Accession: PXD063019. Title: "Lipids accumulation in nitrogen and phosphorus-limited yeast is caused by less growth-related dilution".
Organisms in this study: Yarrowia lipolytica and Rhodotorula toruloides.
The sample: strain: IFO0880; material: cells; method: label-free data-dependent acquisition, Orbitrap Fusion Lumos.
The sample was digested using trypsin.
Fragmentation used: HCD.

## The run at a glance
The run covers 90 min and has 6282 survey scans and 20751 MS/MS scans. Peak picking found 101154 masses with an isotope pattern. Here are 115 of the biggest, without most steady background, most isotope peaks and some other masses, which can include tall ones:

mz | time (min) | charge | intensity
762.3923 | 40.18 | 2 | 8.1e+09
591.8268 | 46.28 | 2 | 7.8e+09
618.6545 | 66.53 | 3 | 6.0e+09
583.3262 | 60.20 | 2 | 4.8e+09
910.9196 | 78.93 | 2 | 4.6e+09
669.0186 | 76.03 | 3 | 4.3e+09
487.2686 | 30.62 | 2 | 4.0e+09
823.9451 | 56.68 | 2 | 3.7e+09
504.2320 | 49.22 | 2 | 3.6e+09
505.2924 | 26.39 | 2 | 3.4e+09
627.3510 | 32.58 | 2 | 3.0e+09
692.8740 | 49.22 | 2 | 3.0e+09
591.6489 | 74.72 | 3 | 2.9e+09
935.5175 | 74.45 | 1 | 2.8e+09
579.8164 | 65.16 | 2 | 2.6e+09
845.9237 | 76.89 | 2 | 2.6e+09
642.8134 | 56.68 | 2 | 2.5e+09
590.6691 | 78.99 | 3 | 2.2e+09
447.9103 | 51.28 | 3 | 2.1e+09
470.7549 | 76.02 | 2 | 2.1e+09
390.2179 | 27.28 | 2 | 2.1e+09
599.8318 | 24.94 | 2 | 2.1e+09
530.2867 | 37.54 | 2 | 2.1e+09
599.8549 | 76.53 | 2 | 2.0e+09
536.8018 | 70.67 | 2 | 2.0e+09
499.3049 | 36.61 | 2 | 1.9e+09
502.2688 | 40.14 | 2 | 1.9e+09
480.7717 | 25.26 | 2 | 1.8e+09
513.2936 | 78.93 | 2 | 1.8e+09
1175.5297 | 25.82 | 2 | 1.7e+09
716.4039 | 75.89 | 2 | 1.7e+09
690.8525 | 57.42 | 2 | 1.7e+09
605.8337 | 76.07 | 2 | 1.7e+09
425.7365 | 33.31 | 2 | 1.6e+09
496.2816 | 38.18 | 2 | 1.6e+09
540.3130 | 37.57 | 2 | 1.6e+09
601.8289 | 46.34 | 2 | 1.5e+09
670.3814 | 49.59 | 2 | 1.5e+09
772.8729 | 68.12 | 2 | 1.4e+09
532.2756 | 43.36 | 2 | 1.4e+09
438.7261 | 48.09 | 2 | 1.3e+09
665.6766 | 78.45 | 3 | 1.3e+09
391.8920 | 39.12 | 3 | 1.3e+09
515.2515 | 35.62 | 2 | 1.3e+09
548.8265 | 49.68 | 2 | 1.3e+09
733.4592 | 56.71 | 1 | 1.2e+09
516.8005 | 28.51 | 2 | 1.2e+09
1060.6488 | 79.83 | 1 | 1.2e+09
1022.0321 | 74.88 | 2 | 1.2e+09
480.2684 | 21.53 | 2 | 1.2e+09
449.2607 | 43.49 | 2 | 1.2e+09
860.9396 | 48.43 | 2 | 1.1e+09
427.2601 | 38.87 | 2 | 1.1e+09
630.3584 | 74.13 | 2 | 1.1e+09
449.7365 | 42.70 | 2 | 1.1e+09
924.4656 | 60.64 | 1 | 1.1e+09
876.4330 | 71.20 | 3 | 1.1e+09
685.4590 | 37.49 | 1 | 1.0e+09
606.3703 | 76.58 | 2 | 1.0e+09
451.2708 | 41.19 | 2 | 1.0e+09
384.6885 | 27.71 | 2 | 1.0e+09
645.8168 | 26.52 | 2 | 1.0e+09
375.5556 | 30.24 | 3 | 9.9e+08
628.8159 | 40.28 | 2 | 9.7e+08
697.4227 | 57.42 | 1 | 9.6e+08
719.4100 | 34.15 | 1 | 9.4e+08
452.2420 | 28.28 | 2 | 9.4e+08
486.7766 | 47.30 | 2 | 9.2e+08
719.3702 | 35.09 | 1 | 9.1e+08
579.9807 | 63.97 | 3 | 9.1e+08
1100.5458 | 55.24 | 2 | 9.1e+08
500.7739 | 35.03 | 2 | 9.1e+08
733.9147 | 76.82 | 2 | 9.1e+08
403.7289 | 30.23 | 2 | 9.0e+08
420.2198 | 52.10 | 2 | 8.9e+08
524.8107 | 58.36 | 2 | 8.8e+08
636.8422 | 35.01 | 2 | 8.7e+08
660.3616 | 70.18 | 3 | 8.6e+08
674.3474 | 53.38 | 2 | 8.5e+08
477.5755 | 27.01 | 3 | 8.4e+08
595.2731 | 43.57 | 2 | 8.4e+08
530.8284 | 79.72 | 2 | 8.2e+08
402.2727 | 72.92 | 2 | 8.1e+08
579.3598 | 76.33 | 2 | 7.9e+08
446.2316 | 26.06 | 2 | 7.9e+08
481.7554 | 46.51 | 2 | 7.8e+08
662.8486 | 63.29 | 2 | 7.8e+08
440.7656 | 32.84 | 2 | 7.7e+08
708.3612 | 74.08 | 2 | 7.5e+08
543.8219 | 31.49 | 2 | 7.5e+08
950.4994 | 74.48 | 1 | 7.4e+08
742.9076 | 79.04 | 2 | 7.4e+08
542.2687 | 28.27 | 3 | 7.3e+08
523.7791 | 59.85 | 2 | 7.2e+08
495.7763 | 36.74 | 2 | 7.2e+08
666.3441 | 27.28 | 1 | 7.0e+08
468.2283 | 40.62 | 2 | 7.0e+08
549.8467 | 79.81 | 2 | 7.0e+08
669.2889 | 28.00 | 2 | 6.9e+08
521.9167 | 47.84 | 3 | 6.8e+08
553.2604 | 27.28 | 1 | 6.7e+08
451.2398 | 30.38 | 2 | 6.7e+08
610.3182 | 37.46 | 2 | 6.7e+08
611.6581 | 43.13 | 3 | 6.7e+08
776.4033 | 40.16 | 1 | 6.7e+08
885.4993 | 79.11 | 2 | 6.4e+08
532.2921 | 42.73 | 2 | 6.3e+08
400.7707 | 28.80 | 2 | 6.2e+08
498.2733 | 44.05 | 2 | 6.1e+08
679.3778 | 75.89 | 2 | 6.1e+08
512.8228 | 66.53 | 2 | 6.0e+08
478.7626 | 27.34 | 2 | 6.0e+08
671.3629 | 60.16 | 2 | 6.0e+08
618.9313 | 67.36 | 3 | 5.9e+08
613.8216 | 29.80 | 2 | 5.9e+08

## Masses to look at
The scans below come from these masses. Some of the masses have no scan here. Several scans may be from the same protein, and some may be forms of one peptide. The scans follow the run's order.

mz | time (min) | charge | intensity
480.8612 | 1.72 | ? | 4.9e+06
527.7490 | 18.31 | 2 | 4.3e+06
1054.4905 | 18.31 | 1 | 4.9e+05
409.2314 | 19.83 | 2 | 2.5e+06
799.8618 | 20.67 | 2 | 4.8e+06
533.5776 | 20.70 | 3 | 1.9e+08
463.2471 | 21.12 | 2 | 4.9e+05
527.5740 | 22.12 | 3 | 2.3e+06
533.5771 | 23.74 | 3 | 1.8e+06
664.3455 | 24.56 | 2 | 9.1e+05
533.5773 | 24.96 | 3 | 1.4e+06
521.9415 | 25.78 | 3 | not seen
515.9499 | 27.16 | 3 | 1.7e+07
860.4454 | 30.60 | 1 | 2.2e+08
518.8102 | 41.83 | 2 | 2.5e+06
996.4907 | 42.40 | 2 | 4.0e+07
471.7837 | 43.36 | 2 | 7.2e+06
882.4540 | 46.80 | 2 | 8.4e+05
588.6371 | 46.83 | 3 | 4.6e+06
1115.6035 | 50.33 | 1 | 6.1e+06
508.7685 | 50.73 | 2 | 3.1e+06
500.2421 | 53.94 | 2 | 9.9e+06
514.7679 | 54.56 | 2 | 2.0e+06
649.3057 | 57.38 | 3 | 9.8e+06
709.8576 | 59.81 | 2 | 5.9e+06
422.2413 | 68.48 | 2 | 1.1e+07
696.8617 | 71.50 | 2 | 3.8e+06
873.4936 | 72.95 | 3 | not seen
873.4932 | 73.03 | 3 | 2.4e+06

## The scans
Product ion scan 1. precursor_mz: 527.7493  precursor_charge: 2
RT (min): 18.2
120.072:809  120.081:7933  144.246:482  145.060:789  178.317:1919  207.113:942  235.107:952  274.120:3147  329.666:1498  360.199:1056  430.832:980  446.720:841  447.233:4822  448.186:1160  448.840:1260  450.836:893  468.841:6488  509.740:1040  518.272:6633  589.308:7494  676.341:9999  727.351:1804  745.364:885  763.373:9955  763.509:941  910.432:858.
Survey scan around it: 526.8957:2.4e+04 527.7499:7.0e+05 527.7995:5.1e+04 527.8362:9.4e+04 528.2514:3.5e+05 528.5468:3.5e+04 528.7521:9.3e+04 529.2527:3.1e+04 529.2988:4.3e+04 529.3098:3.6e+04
Likeliest peptide: GSFSSAASQGR (0.99)
Peak identities: 360.199 is y3 | 447.233 is y4 | 518.272 is y5 | 589.308 is y6 | 676.341 is y7 | 763.373 is y8 | 910.432 is y9 | 145.060 is b2 | 329.666 is y7-H2O++ | 745.364 is y8-H2O | 446.720 is y9-H2O++ | 274.120 is b3-H2O | 448.186 is b5-H2O | 207.113 is internal SF-CO | 235.107 is internal SF | 120.081 is imm. F

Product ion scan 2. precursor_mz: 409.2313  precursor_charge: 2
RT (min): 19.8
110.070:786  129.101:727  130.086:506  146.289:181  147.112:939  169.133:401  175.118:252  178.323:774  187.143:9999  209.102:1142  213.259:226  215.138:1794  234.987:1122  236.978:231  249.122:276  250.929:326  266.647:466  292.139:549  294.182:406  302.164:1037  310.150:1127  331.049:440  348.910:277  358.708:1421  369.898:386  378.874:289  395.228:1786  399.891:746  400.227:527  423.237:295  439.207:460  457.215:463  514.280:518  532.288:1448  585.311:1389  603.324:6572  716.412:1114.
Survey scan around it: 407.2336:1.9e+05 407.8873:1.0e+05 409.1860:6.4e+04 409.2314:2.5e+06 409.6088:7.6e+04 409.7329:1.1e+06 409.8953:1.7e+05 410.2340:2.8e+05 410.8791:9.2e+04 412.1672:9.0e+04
Likeliest peptide: TLAHTFK (0.99)
Peak identities: 147.112 is y1 | 294.182 is y2 | 395.228 is y3 | 532.288 is y4 | 266.647 is y4++ | 603.324 is y5 | 302.164 is y5++ | 716.412 is y6 | 358.708 is y6++ | 215.138 is b2 | 423.237 is b4 | 129.101 is y1-H2O | 130.086 is y1-NH3 | 514.280 is y4-H2O | 585.311 is y5-H2O | 187.143 is a2 | 400.227 is prec-H2O++ | 209.102 is internal AH | 249.122 is internal TF | 292.139 is internal AHT-H2O | 310.150 is internal AHT | 457.215 is internal AHTF | 110.070 is imm. H

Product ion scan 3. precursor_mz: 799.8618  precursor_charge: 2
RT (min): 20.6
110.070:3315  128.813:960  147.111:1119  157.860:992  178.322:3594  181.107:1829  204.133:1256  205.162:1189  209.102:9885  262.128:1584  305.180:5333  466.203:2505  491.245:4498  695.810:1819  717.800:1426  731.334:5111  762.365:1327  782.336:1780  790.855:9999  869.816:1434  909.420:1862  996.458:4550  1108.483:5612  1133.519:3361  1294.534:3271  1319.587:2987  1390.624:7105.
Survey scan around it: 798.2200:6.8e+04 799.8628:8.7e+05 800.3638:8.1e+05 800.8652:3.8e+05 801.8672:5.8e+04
Likeliest peptide: HAAGEHSFGVDGETGK (0.99)
Peak identities: 147.111 is y1 | 204.133 is y2 | 305.180 is y3 | 491.245 is y5 | 762.365 is y8 | 909.420 is y9 | 996.458 is y10 | 1133.519 is y11 | 1319.587 is y13 | 1390.624 is y14 | 695.810 is y14++ | 731.334 is y15++ | 209.102 is b2 | 466.203 is b5 | 1108.483 is b11 | 1294.534 is b13 | 262.128 is b3-H2O | 717.800 is b15-H2O++ | 181.107 is a2 | 790.855 is prec-H2O++ | 110.070 is imm. H

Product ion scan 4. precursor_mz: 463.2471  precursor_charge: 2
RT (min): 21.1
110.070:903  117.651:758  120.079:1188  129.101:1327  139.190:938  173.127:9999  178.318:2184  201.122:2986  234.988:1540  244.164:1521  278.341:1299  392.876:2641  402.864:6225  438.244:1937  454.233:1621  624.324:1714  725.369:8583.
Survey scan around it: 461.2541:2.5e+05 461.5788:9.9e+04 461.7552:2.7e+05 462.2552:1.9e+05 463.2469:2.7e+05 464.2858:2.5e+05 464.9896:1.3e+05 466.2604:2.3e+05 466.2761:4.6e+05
Likeliest peptide: TVTWGHPK (0.99)
Peak identities: 244.164 is y2 | 438.244 is y4 | 624.324 is y5 | 725.369 is y6 | 201.122 is b2 | 129.101 is y1-H2O | 173.127 is a2 | 110.070 is imm. H

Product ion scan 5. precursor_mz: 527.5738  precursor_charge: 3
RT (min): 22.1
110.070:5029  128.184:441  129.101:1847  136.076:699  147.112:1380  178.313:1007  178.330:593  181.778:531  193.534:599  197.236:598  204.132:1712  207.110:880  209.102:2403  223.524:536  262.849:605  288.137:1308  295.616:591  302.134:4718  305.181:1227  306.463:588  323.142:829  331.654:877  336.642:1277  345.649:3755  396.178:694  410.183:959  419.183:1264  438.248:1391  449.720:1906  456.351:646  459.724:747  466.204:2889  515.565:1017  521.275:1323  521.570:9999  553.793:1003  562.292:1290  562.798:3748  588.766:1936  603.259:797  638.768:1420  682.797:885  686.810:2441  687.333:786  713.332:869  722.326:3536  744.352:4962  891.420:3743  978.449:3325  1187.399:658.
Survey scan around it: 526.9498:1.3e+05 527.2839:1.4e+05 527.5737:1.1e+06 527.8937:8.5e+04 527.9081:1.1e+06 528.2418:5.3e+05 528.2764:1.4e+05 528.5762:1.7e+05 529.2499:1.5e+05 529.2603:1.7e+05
Against scan 3, the neutral mass is about 18.01 Da lighter. Recurring here: scan 3's b2, b5, y1, y2 and y3. Shifted by that mass, divided by the ion's charge: that scan's y8 to 744.352, y9 to 891.420, y10 to 978.449, y14++ to 686.810, y15++ to 722.326.
Likeliest peptide: HAAGEHSFGVD[Dehydrated]GETGK (0.55); alternatively HAAGEHSFGVDGE[Dehydrated]TGK (0.30)
Peak identities (best match): 147.112 is y1 | 204.132 is y2 | 305.181 is y3 | 687.333 is y7 | 744.352 is y8 | 891.420 is y9 | 978.449 is y10 | 686.810 is y14++ | 722.326 is y15++ | 209.102 is b2 | 466.204 is b5 | 603.259 is b6 | 302.134 is b6++ | 345.649 is b7++ | 419.183 is b8++ | 638.768 is b13++ | 129.101 is y1-H2O | 713.332 is y15-H2O++ | 336.642 is b7-H2O++ | 410.183 is b8-H2O++ | 521.570 is prec-H2O+++ | 110.070 is imm. H

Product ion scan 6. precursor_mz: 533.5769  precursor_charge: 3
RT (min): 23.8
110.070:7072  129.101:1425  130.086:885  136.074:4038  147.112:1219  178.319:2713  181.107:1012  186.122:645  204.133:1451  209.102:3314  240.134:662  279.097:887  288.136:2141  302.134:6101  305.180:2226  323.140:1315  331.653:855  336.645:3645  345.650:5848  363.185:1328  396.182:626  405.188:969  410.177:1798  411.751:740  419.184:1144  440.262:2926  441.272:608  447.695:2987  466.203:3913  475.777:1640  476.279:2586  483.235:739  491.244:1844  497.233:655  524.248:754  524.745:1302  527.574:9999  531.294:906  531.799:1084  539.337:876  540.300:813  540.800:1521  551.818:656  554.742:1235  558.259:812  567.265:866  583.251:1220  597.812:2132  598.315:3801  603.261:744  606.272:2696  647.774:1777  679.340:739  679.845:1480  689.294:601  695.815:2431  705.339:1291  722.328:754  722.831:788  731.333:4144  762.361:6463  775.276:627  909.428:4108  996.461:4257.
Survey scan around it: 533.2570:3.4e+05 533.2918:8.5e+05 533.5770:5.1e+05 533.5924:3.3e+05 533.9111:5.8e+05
The same neutral mass as scan 3, at another charge, but 3 min later. The peaks in common include that scan's y2, y3, y5, y8, y9, y10, y14++ and y15++.
Likeliest peptide: HAAGEHSFGVDGETGK (0.99)
Peak identities: 147.112 is y1 | 204.133 is y2 | 305.180 is y3 | 491.244 is y5 | 606.272 is y6 | 705.339 is y7 | 762.361 is y8 | 909.428 is y9 | 996.461 is y10 | 567.265 is y11++ | 695.815 is y14++ | 731.333 is y15++ | 209.102 is b2 | 466.203 is b5 | 603.261 is b6 | 302.134 is b6++ | 345.650 is b7++ | 419.184 is b8++ | 447.695 is b9++ | 497.233 is b10++ | 554.742 is b11++ | 583.251 is b12++ | 647.774 is b13++ | 129.101 is y1-H2O | 130.086 is y1-NH3 | 186.122 is y2-H2O | 558.259 is y11-H2O++ | 722.328 is y15-H2O++ | 336.645 is b7-H2O++ | 410.177 is b8-H2O++ | 689.294 is b14-H2O++ | 181.107 is a2 | 527.574 is prec-H2O+++ | 110.070 is imm. H | 722.831 is y15-H2O++ 13C

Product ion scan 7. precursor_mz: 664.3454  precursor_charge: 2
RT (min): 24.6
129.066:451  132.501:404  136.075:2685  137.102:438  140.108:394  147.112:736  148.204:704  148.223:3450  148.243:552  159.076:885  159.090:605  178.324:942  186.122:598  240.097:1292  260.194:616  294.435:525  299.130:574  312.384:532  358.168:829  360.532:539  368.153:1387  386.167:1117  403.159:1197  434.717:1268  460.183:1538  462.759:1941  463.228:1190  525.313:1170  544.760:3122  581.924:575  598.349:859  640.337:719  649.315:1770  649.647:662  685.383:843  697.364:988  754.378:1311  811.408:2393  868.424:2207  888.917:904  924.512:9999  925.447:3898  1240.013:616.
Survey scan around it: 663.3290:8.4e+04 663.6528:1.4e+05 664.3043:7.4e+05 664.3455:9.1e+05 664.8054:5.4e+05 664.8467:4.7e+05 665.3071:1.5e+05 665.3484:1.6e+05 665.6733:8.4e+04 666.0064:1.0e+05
Likeliest peptide: SASSAPAASPSPAVK (0.90)
Peak identities: 147.112 is y1 | 598.349 is y6 | 685.383 is y7 | 924.512 is y10 | 462.759 is y10++ | 159.076 is b2 | 386.167 is b5-H2O

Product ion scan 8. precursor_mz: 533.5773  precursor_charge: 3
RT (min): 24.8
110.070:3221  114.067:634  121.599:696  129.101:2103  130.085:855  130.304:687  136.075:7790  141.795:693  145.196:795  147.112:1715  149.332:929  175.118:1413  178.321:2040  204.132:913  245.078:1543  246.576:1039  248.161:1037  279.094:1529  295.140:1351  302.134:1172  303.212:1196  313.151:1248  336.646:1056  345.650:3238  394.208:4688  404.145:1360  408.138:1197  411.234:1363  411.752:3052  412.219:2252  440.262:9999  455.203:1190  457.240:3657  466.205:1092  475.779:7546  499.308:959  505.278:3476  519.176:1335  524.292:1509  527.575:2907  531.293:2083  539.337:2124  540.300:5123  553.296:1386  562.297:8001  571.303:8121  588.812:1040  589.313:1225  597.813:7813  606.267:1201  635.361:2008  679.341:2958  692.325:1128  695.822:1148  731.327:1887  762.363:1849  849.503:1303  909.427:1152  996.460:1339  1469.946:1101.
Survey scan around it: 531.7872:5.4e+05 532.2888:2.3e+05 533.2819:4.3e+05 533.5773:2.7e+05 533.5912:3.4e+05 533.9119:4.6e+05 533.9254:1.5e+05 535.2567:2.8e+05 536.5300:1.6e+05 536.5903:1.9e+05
Same neutral mass as scan 3, in a different charge state, but 4 min later. Shared peaks include scan 3's b5, y1, y2, y8, y9, y10, y14++ and y15++.
Likeliest peptide: HAAGEHSFGVDGETGK (0.99)
Peak identities: 147.112 is y1 | 204.132 is y2 | 606.267 is y6 | 762.363 is y8 | 909.427 is y9 | 996.460 is y10 | 695.822 is y14++ | 731.327 is y15++ | 466.205 is b5 | 302.134 is b6++ | 345.650 is b7++ | 129.101 is y1-H2O | 130.085 is y1-NH3 | 336.646 is b7-H2O++ | 527.575 is prec-H2O+++ | 110.070 is imm. H

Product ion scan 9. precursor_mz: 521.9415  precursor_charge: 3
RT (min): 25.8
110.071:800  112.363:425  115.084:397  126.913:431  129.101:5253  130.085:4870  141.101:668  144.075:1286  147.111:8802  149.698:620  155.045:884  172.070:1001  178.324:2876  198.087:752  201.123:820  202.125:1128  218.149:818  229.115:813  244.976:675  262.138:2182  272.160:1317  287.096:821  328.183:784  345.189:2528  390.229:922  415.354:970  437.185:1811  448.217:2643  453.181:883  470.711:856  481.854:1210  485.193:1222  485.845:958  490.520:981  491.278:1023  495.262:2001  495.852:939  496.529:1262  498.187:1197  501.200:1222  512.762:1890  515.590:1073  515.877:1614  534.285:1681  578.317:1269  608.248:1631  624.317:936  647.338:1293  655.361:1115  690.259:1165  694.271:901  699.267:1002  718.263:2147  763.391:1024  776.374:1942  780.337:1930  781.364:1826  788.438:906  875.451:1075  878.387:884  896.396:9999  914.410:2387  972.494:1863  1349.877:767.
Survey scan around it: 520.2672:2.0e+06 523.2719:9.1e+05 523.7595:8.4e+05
Likeliest peptide: PRSPGPPVEGSGEAVK (0.90)
Peak identities: 147.111 is y1 | 647.338 is y7 | 776.374 is y8 | 875.451 is y9 | 972.494 is y10 | 495.262 is b5 | 345.189 is b7++ | 788.438 is b8 | 129.101 is y1-H2O | 130.085 is y1-NH3

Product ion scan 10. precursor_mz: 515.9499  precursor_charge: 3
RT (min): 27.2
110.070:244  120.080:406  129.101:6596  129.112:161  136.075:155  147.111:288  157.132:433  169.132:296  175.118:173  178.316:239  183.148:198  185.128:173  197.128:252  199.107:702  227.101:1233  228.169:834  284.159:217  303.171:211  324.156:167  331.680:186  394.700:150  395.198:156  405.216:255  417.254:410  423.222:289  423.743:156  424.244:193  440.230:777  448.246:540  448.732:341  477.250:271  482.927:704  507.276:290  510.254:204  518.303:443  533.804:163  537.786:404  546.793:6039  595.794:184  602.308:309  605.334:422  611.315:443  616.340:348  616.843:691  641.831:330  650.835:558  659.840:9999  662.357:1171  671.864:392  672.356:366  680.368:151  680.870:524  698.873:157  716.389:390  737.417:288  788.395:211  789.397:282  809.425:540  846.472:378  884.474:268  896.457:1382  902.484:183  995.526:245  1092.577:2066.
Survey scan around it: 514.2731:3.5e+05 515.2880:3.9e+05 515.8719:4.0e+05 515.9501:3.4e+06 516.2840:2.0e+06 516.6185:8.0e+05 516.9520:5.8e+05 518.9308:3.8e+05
Likeliest peptide: VKPEPVSFGSTGGRK (0.99)
Peak identities: 147.111 is y1 | 417.254 is y4 | 518.303 is y5 | 605.334 is y6 | 303.171 is y6++ | 662.357 is y7 | 331.680 is y7++ | 809.425 is y8 | 405.216 is y8++ | 896.457 is y9 | 448.732 is y9++ | 995.526 is y10 | 1092.577 is y11 | 546.793 is y11++ | 611.315 is y12++ | 659.840 is y13++ | 440.230 is y13+++ | 482.927 is y14+++ | 228.169 is b2 | 737.417 is b7 | 129.101 is y1-H2O | 537.786 is y11-H2O++ | 602.308 is y12-H2O++ | 650.835 is y13-H2O++ | 169.132 is internal PV-CO | 197.128 is internal PV | 199.107 is internal PE-CO | 227.101 is internal PE | 284.159 is internal PVS | 324.156 is internal PEP | 423.222 is internal PEPV | 510.254 is internal PEPVS | 120.080 is imm. F | 129.112 is imm. R

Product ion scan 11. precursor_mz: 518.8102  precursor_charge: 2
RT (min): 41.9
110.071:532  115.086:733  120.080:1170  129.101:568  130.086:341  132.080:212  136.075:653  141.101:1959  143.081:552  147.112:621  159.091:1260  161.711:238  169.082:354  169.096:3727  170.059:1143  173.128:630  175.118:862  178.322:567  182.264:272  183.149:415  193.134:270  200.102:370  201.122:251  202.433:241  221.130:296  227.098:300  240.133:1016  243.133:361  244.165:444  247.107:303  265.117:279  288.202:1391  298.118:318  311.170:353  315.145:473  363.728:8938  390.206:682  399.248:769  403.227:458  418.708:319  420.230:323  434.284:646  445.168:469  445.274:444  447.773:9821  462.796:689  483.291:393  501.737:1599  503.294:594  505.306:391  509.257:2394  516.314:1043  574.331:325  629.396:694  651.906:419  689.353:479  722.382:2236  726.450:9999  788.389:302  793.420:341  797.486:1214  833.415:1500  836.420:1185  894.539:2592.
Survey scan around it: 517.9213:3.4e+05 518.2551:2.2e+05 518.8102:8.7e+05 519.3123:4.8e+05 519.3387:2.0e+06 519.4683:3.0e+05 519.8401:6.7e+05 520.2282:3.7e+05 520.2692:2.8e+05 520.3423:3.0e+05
Likeliest peptide: AAPAPIAGAGLK (0.99)
Peak identities: 147.112 is y1 | 445.274 is y5 | 516.314 is y6 | 629.396 is y7 | 726.450 is y8 | 363.728 is y8++ | 797.486 is y9 | 399.248 is y9++ | 894.539 is y10 | 447.773 is y10++ | 483.291 is y11++ | 143.081 is b2 | 240.133 is b3 | 311.170 is b4 | 129.101 is y1-H2O | 130.086 is y1-NH3 | 503.294 is b6-H2O | 574.331 is b7-H2O | 115.086 is a2 | 141.101 is internal AP-CO | 169.096 is internal AP | 200.102 is internal AGA

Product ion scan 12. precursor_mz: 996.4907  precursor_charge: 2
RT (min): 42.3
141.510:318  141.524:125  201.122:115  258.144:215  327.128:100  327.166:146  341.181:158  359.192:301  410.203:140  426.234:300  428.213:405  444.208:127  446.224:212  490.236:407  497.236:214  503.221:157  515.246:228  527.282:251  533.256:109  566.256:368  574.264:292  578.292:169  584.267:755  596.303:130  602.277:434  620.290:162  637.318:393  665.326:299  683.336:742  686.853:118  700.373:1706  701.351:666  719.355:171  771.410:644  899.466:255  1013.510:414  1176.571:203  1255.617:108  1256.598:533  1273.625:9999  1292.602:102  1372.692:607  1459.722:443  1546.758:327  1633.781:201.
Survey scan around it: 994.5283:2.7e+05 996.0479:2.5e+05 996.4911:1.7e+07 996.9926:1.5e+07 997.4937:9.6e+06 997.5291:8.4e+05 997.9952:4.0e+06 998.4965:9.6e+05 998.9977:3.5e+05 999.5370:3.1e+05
Likeliest peptide: SAVTSSSVPYNQAPISNNR (0.99)
Peak identities: 490.236 is y4 | 700.373 is y6 | 771.410 is y7 | 899.466 is y8 | 1013.510 is y9 | 1176.571 is y10 | 1273.625 is y11 | 637.318 is y11++ | 1372.692 is y12 | 686.853 is y12++ | 1459.722 is y13 | 1546.758 is y14 | 1633.781 is y15 | 258.144 is b3 | 359.192 is b4 | 446.224 is b5 | 533.256 is b6 | 620.290 is b7 | 719.355 is b8 | 1292.602 is b13 | 1255.617 is y11-H2O | 1256.598 is y11-NH3 | 341.181 is b4-H2O | 428.213 is b5-H2O | 515.246 is b6-H2O | 602.277 is b7-H2O | 701.351 is b8-H2O | 201.122 is internal VT | 503.221 is internal PYNQ | 574.264 is internal PYNQA

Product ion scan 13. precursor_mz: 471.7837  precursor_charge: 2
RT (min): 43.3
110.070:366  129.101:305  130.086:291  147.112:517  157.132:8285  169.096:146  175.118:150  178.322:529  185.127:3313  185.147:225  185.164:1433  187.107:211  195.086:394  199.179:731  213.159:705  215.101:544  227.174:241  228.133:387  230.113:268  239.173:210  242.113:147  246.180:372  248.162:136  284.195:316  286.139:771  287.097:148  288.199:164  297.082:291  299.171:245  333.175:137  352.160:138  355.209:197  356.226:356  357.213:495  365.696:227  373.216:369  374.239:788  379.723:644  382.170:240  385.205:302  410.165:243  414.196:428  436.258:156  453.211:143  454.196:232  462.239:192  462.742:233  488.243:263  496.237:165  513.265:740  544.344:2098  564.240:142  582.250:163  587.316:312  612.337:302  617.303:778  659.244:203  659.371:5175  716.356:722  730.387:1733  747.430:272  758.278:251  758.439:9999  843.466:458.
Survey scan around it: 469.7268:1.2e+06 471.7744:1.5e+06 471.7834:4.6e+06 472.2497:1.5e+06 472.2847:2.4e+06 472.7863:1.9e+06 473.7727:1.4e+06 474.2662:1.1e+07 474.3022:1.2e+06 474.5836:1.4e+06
Likeliest peptide: AIVDAVQVK (0.99)
Peak identities: 147.112 is y1 | 246.180 is y2 | 374.239 is y3 | 544.344 is y5 | 659.371 is y6 | 758.439 is y7 | 379.723 is y7++ | 436.258 is y8++ | 185.127 is b2 | 284.195 is b3 | 129.101 is y1-H2O | 130.086 is y1-NH3 | 356.226 is y3-H2O | 357.213 is y3-NH3 | 157.132 is a2 | 185.164 is internal IV-CO | 187.107 is internal VD-CO | 213.159 is internal IV | 215.101 is internal VD | 228.133 is internal VQ | 286.139 is internal VDA | 299.171 is internal AVQ | 385.205 is internal VDAV | 414.196 is internal DAVQ

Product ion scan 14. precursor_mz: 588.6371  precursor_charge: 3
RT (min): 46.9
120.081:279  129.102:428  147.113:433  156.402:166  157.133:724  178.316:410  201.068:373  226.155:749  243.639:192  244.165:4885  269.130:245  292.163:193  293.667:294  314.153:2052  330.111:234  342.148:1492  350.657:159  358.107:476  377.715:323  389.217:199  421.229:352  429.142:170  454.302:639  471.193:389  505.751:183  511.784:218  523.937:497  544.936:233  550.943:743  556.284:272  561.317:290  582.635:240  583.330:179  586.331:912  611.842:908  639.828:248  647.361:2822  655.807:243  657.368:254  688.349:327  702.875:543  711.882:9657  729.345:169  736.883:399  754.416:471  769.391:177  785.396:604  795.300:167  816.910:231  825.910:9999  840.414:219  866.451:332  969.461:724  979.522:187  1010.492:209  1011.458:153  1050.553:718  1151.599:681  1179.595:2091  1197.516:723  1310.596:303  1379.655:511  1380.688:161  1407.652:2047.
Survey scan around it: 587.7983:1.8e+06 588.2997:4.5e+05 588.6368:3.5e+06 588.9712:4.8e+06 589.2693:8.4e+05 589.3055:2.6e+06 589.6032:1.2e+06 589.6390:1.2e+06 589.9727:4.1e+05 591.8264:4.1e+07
Likeliest peptide: IC[Nethylmaleimide]EATVRPEGEPIPK (0.99)
Peak identities: 147.113 is y1 | 244.165 is y2 | 454.302 is y4 | 511.784 is y9++ | 561.317 is y10++ | 611.842 is y11++ | 647.361 is y12++ | 711.882 is y13++ | 825.910 is y14++ | 550.943 is y14+++ | 342.148 is b2 | 471.193 is b3 | 1310.596 is b11 | 655.807 is b11++ | 1407.652 is b12 | 129.102 is y1-H2O | 226.155 is y2-H2O | 702.875 is y13-H2O++ | 816.910 is y14-H2O++ | 314.153 is a2 | 1379.655 is a12 | 582.635 is prec-H2O+++ | 330.111 is internal C[Nethylmaleimide]E-CO | 358.107 is internal C[Nethylmaleimide]E | 429.142 is internal C[Nethylmaleimide]EA

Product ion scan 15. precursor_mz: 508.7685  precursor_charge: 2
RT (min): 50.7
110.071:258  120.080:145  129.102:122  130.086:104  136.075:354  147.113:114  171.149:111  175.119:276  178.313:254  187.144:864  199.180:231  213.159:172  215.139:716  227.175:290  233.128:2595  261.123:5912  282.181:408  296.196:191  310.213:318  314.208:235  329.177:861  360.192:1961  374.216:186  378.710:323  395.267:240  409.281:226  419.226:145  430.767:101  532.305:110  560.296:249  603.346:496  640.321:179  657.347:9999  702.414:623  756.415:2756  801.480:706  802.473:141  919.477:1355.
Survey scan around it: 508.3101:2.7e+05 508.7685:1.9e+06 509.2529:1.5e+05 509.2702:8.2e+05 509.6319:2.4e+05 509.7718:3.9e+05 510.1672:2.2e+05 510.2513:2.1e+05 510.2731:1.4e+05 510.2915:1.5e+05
Likeliest peptide: PYVPWAQR (0.99)
Peak identities: 175.119 is y1 | 374.216 is y3 | 560.296 is y4 | 657.347 is y5 | 329.177 is y5++ | 756.415 is y6 | 378.710 is y6++ | 919.477 is y7 | 261.123 is b2 | 360.192 is b3 | 640.321 is y5-NH3 | 233.128 is a2 | 136.075 is imm. Y

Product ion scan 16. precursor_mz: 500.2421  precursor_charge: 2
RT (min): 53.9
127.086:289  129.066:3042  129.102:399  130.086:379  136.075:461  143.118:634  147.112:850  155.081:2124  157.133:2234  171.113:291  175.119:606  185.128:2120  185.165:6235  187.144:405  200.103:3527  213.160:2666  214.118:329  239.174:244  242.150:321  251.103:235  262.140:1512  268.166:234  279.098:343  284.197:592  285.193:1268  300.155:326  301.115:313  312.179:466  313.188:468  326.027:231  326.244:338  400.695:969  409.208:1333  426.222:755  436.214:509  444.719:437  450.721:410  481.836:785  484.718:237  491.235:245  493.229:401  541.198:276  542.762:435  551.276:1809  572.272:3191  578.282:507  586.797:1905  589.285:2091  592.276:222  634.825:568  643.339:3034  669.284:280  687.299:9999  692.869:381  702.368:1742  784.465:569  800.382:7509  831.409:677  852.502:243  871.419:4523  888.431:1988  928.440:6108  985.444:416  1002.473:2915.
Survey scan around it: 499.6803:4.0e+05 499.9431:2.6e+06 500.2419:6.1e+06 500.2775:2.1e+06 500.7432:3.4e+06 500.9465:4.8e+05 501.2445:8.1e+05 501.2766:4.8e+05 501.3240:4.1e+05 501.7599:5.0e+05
Likeliest peptide: AGALDYFDK (0.99)
Peak identities: 147.112 is y1 | 262.140 is y2 | 409.208 is y3 | 572.272 is y4 | 687.299 is y5 | 800.382 is y6 | 400.695 is y6++ | 871.419 is y7 | 436.214 is y7++ | 928.440 is y8 | 129.066 is b2 | 200.103 is b3 | 313.188 is b4 | 129.102 is y1-H2O | 130.086 is y1-NH3 | 669.284 is y5-H2O | 285.193 is a4 | 491.235 is prec-H2O++ | 157.133 is internal AL-CO | 185.128 is internal AL | 242.150 is internal GAL | 251.103 is internal DY-CO | 279.098 is internal DY | 300.155 is internal ALD | 136.075 is imm. Y
Likely also present: LVLAVNGEIYNHR (3+), giving 175.119 is y1 | 213.160 is b2 | 312.179 is y2 | 326.244 is b3 | 426.222 is y3 | 589.285 is y4 | 702.368 is y5 | 831.409 is y6 | 888.431 is y7 | 1002.473 is y8

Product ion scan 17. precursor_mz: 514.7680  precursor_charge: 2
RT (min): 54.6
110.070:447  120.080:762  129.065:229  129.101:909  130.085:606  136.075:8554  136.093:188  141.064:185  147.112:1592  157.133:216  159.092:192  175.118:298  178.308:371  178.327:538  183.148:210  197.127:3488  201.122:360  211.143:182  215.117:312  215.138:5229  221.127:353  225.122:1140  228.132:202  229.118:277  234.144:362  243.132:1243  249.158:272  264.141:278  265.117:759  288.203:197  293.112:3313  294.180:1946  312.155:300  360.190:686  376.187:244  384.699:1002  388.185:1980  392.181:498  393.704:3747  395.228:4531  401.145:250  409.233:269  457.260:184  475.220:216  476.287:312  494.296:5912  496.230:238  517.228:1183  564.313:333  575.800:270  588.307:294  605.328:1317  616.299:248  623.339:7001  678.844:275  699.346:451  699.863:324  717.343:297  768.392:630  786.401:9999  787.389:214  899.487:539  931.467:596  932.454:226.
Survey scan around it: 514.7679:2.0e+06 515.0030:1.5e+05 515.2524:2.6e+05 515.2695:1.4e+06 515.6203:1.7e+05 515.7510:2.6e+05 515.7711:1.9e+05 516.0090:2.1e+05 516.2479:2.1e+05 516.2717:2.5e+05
Likeliest peptide: ELYEVTFK (0.99)
Peak identities: 147.112 is y1 | 294.180 is y2 | 395.228 is y3 | 494.296 is y4 | 623.339 is y5 | 786.401 is y6 | 393.704 is y6++ | 899.487 is y7 | 243.132 is b2 | 129.101 is y1-H2O | 130.085 is y1-NH3 | 476.287 is y4-H2O | 605.328 is y5-H2O | 768.392 is y6-H2O | 384.699 is y6-H2O++ | 225.122 is b2-H2O | 388.185 is b3-H2O | 517.228 is b4-H2O | 616.299 is b5-H2O | 717.343 is b6-H2O | 215.138 is a2 | 201.122 is internal VT | 229.118 is internal EV | 265.117 is internal YE-CO | 293.112 is internal YE | 392.181 is internal YEV | 120.080 is imm. F | 136.075 is imm. Y

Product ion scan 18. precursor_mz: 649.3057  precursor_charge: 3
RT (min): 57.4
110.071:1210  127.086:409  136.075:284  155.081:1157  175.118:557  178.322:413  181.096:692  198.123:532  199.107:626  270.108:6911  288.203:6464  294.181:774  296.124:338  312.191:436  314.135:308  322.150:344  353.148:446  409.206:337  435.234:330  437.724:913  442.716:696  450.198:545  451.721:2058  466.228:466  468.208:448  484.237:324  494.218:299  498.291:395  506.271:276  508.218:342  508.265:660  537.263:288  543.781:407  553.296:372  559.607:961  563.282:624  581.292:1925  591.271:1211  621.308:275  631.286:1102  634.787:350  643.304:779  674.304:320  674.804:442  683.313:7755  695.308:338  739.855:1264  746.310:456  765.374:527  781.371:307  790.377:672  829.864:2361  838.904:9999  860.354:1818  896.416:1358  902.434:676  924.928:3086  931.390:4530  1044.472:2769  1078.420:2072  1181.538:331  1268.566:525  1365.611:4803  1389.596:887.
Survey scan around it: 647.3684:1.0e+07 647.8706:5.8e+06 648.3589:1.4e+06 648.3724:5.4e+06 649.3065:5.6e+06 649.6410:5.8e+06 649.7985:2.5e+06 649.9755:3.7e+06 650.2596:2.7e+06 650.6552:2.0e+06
Likeliest peptide: PGDPTIPSHLANDC[Nethylmaleimide]DIR (0.99)
Peak identities: 175.118 is y1 | 288.203 is y2 | 631.286 is y4 | 746.310 is y5 | 860.354 is y6 | 931.390 is y7 | 1044.472 is y8 | 1181.538 is y9 | 591.271 is y9++ | 1268.566 is y10 | 634.787 is y10++ | 1365.611 is y11 | 683.313 is y11++ | 739.855 is y12++ | 790.377 is y13++ | 838.904 is y14++ | 559.607 is y14+++ | 896.416 is y15++ | 924.928 is y16++ | 155.081 is b2 | 270.108 is b3 | 468.208 is b5 | 581.292 is b6 | 765.374 is b8 | 902.434 is b9 | 451.721 is b9++ | 508.265 is b10++ | 543.781 is b11++ | 829.864 is b15++ | 674.304 is y11-H2O++ | 674.804 is y11-NH3++ | 781.371 is y13-H2O++ | 450.198 is b5-H2O | 563.282 is b6-H2O | 442.716 is b9-H2O++ | 127.086 is a2 | 553.296 is a6 | 643.304 is prec-H2O+++ | 181.096 is internal PT-H2O | 199.107 is internal PT | 294.181 is internal PTI-H2O | 296.124 is internal DPT-H2O | 312.191 is internal PTI | 314.135 is internal DPT | 322.150 is internal PSH | 435.234 is internal IPSH | 506.271 is internal PSHLA | 110.071 is imm. H

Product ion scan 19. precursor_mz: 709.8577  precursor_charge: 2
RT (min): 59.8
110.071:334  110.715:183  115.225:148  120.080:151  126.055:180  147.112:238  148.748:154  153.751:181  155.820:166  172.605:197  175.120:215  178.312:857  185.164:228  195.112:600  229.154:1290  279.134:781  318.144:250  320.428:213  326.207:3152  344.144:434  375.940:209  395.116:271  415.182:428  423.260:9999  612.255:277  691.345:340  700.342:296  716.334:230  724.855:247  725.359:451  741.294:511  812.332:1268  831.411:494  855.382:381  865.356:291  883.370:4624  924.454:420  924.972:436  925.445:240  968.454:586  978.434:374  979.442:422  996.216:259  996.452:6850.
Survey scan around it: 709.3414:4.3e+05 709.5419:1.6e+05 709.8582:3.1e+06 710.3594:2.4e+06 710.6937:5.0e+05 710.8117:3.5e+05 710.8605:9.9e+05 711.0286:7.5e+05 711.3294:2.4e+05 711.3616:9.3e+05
Likeliest peptide: no confident match

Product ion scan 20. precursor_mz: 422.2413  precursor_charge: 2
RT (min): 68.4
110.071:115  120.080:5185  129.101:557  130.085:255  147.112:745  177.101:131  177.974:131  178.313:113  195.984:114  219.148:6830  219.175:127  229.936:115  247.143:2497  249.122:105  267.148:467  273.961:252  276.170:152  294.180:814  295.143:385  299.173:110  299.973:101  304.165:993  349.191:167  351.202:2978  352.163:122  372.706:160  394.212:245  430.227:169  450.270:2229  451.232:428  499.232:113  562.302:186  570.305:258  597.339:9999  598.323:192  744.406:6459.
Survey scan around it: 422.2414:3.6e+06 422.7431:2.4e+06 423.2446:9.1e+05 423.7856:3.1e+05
Likeliest peptide: VFFVGFK (0.99)
Peak identities: 147.112 is y1 | 294.180 is y2 | 351.202 is y3 | 450.270 is y4 | 597.339 is y5 | 299.173 is y5++ | 744.406 is y6 | 372.706 is y6++ | 247.143 is b2 | 394.212 is b3 | 129.101 is y1-H2O | 130.085 is y1-NH3 | 276.170 is y2-H2O | 219.148 is a2 | 267.148 is internal FF-CO | 295.143 is internal FF | 304.165 is internal FVG | 451.232 is internal FFVG | 120.080 is imm. F

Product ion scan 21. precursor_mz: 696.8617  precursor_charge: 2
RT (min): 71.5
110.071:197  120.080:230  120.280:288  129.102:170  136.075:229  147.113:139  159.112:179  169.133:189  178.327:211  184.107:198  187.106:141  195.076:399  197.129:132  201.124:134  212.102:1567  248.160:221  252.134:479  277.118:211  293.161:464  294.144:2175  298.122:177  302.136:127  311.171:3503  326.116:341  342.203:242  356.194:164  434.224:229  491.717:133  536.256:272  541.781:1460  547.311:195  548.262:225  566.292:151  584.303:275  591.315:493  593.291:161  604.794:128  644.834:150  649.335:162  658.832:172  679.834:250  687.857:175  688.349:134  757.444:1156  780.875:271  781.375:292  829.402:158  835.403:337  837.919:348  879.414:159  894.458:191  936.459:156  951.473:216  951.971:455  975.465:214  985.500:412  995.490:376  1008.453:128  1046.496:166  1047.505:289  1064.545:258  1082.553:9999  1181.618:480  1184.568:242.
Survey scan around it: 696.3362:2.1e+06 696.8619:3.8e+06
Likeliest peptide: NPVPC[Nethylmaleimide]PLLGETK (0.99)
Peak identities: 147.113 is y1 | 248.160 is y2 | 434.224 is y4 | 547.311 is y5 | 757.444 is y7 | 985.500 is y8 | 1082.553 is y9 | 541.781 is y9++ | 1181.618 is y10 | 591.315 is y10++ | 212.102 is b2 | 311.171 is b3 | 129.102 is y1-H2O | 1064.545 is y9-H2O | 195.076 is b2-NH3 | 293.161 is b3-H2O | 294.144 is b3-NH3 | 184.107 is a2 | 687.857 is prec-H2O++ | 688.349 is prec-NH3++ | 169.133 is internal PV-CO | 197.129 is internal PV | 298.122 is internal PC[Nethylmaleimide]-CO | 326.116 is internal PC[Nethylmaleimide] | 536.256 is internal PC[Nethylmaleimide]PL | 649.335 is internal PC[Nethylmaleimide]PLL

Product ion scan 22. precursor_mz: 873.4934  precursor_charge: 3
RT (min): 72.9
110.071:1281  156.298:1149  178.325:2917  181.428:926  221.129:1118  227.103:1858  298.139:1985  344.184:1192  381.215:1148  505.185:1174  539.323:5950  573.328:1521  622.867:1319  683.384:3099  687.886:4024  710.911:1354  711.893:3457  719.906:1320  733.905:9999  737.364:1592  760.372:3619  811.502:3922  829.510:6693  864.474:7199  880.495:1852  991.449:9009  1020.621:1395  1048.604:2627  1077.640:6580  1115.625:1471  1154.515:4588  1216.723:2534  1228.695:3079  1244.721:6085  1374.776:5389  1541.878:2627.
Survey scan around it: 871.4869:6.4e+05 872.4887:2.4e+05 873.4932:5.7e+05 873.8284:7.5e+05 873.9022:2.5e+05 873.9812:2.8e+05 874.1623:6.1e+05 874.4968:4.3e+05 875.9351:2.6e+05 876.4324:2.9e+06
Likeliest peptide: FRLPPTPAPAPVPEAPPTPVQTLPK (0.60)
Peak identities: 1077.640 is y10 | 539.323 is y10++ | 1374.776 is y13 | 687.886 is y13++ | 1048.604 is b10 | 573.328 is b11++ | 1244.721 is b12 | 622.867 is b12++ | 1541.878 is b15 | 1216.723 is a12

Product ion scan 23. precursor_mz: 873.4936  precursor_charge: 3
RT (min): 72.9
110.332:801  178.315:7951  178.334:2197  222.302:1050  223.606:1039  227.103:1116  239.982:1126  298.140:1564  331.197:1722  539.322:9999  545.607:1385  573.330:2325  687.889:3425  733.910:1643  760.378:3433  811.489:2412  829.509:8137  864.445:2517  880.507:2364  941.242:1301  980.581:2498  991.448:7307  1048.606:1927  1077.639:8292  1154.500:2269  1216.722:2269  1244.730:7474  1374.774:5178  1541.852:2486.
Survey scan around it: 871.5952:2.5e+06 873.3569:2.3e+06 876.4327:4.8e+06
Likeliest peptide: FRLPPTPAPAPVPEAPPTPVQTLPK (0.90)
Peak identities: 980.581 is y9 | 1077.639 is y10 | 539.322 is y10++ | 1374.774 is y13 | 687.889 is y13++ | 880.507 is b8 | 1048.606 is b10 | 573.330 is b11++ | 1244.730 is b12 | 1541.852 is b15 | 1216.722 is a12 | 227.103 is internal PE | 298.140 is internal PEA

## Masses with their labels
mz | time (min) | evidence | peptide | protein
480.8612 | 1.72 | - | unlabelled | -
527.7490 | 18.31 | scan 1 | GSFSSAASQGR | BY PROTMAP: gi|647399878|emb|CDR44859.1| RHTO0S10e01948g1_1 [Rhodosporidium toruloides] (A0A0K3CJZ8)
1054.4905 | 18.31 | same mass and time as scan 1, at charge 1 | GSFSSAASQGR | BY PROTMAP: gi|647399878|emb|CDR44859.1| RHTO0S10e01948g1_1 [Rhodosporidium toruloides] (A0A0K3CJZ8)
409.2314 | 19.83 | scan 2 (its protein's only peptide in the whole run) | TLAHTFK | BY PROTMAP: gi|342319120|gb|EGU11071.1| PH domain-containing protein [Rhodotorula glutinis ATCC 204091] (A0A0K3CA95) (rests on one peptide)
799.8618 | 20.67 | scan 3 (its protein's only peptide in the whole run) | HAAGEHSFGVDGETGK | T-complex protein 1 subunit gamma (A0A2T0A4M0) (rests on one peptide)
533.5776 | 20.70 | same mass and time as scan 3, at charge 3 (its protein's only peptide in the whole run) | HAAGEHSFGVDGETGK | T-complex protein 1 subunit gamma (A0A2T0A4M0) (rests on one peptide)
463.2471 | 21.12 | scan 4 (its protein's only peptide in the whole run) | TVTWGHPK | Putative flavin dependent monooxygenase (A0A0K3CE21) (rests on one peptide)
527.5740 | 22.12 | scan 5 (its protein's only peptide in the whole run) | HAAGEHSFGVD[Dehydrated]GETGK (site uncertain) | T-complex protein 1 subunit gamma (A0A2T0A4M0) (rests on one peptide)
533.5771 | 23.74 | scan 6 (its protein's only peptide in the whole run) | HAAGEHSFGVDGETGK | T-complex protein 1 subunit gamma (A0A2T0A4M0) (rests on one peptide)
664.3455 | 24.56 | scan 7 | SASSAPAASPSPAVK | BY PROTMAP: gi|342320655|gb|EGU12594.1| putative ER organization and biogenesis-related protein [Rhodotorula glutinis ATCC 204091] (A0A0K3C648)
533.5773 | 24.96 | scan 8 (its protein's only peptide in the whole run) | HAAGEHSFGVDGETGK | T-complex protein 1 subunit gamma (A0A2T0A4M0) (rests on one peptide)
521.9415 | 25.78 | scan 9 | PRSPGPPVEGSGEAVK | BY PROTMAP: gi|342320655|gb|EGU12594.1| putative ER organization and biogenesis-related protein [Rhodotorula glutinis ATCC 204091] (A0A0K3C648)
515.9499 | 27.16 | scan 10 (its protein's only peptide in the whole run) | VKPEPVSFGSTGGRK | RecQ-mediated genome instability protein 1 (A0A0K3CEW2) (rests on one peptide)
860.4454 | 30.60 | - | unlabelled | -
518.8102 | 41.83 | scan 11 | AAPAPIAGAGLK | BY PROTMAP: gi|472581502|gb|EMS19236.1| peptidyl-prolyl cis-trans isomerase-like 2 [Rhodosporidium toruloides NP11] gi|647397046|emb|CDR39813.1| RHTO0S04e10000g1_1 [Rhodosporidium toruloides] (A0A0K3CBM7)
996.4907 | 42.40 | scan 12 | SAVTSSSVPYNQAPISNNR | BY PROTMAP: gi|472581502|gb|EMS19236.1| peptidyl-prolyl cis-trans isomerase-like 2 [Rhodosporidium toruloides NP11] gi|647397046|emb|CDR39813.1| RHTO0S04e10000g1_1 [Rhodosporidium toruloides] (A0A0K3CBM7)
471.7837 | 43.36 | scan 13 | AIVDAVQVK | BY PROTMAP: gi|647399878|emb|CDR44859.1| RHTO0S10e01948g1_1 [Rhodosporidium toruloides] (A0A0K3CJZ8)
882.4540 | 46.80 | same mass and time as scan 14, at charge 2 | IC[Nethylmaleimide]EATVRPEGEPIPK | Transcription initiation factor TFIID subunit 2 (A0A0K3CME8)
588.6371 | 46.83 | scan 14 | IC[Nethylmaleimide]EATVRPEGEPIPK | Transcription initiation factor TFIID subunit 2 (A0A0K3CME8)
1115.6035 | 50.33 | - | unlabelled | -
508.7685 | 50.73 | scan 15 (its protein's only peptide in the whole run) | PYVPWAQR | Protein farnesyltransferase/geranylgeranyltransferase type-1 subunit alpha (A0A0K3C8X1) (rests on one peptide)
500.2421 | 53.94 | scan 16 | AGALDYFDK | Transcription initiation factor TFIID subunit 2 (A0A0K3CME8)
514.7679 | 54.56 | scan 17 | ELYEVTFK | BY PROTMAP: gi|647399878|emb|CDR44859.1| RHTO0S10e01948g1_1 [Rhodosporidium toruloides] (A0A0K3CJZ8)
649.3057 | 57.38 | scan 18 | PGDPTIPSHLANDC[Nethylmaleimide]DIR | BY PROTMAP: gi|472582012|gb|EMS19714.1| DUF1445 domain containing protein [Rhodosporidium toruloides NP11] gi|647394397|emb|CDR35626.1| RHTO0S01e03554g1_1 [Rhodosporidium toruloides] (A0A0K3CIL3)
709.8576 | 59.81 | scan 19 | unlabelled | -
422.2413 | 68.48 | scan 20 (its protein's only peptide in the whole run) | VFFVGFK | RHTO0S10e00716g1_1 (A0A061BCW2) (rests on one peptide)
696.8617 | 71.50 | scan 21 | NPVPC[Nethylmaleimide]PLLGETK | BY PROTMAP: gi|472582012|gb|EMS19714.1| DUF1445 domain containing protein [Rhodosporidium toruloides NP11] gi|647394397|emb|CDR35626.1| RHTO0S01e03554g1_1 [Rhodosporidium toruloides] (A0A0K3CIL3)
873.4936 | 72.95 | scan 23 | FRLPPTPAPAPVPEAPPTPVQTLPK | Transcription initiation factor TFIID subunit 2 (A0A0K3CME8)
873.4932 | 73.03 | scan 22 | FRLPPTPAPAPVPEAPPTPVQTLPK (uncertain) | Transcription initiation factor TFIID subunit 2 (A0A0K3CME8), if the peptide is right

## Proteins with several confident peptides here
- Scans 1, 13 and 17: 3 peptides of BY PROTMAP: gi|647399878|emb|CDR44859.1| RHTO0S10e01948g1_1 [Rhodosporidium toruloides] (FGENESH: predicted gene_6.319, A0A0K3CJZ8). These scans cover residues 44-54, 174-181 and 307-315 of its 380 residues.
- Scans 7 and 9: 2 peptides of BY PROTMAP: gi|342320655|gb|EGU12594.1| putative ER organization and biogenesis-related protein [Rhodotorula glutinis ATCC 204091] (FGENESH: predicted gene_1.169, A0A0K3C648). These scans cover residues 188-202 and 813-828 of its 941 residues.
- Scans 11 and 12: 2 peptides of BY PROTMAP: gi|472581502|gb|EMS19236.1| peptidyl-prolyl cis-trans isomerase-like 2 [Rhodosporidium toruloides NP11] gi|647397046|emb|CDR39813.1| RHTO0S04e10000g1_1 [Rhodosporidium toruloides] (FGENESH: predicted gene_1.407, A0A0K3CBM7). These scans cover residues 235-253 and 520-531 of its 571 residues.
- Scans 14, 16 and 23: 3 peptides of Transcription initiation factor TFIID subunit 2 (FGENESH: predicted gene_8.52, A0A0K3CME8). These scans cover residues 1123-1137, 1140-1164 and 1269-1277 of its 1904 residues. Scan 22 may belong here too.
- Scans 18 and 21: 2 peptides of BY PROTMAP: gi|472582012|gb|EMS19714.1| DUF1445 domain containing protein [Rhodosporidium toruloides NP11] gi|647394397|emb|CDR35626.1| RHTO0S01e03554g1_1 [Rhodosporidium toruloides] (FGENESH: predicted gene_10.202, A0A0K3CIL3). These scans cover residues 57-85 of its 270 residues.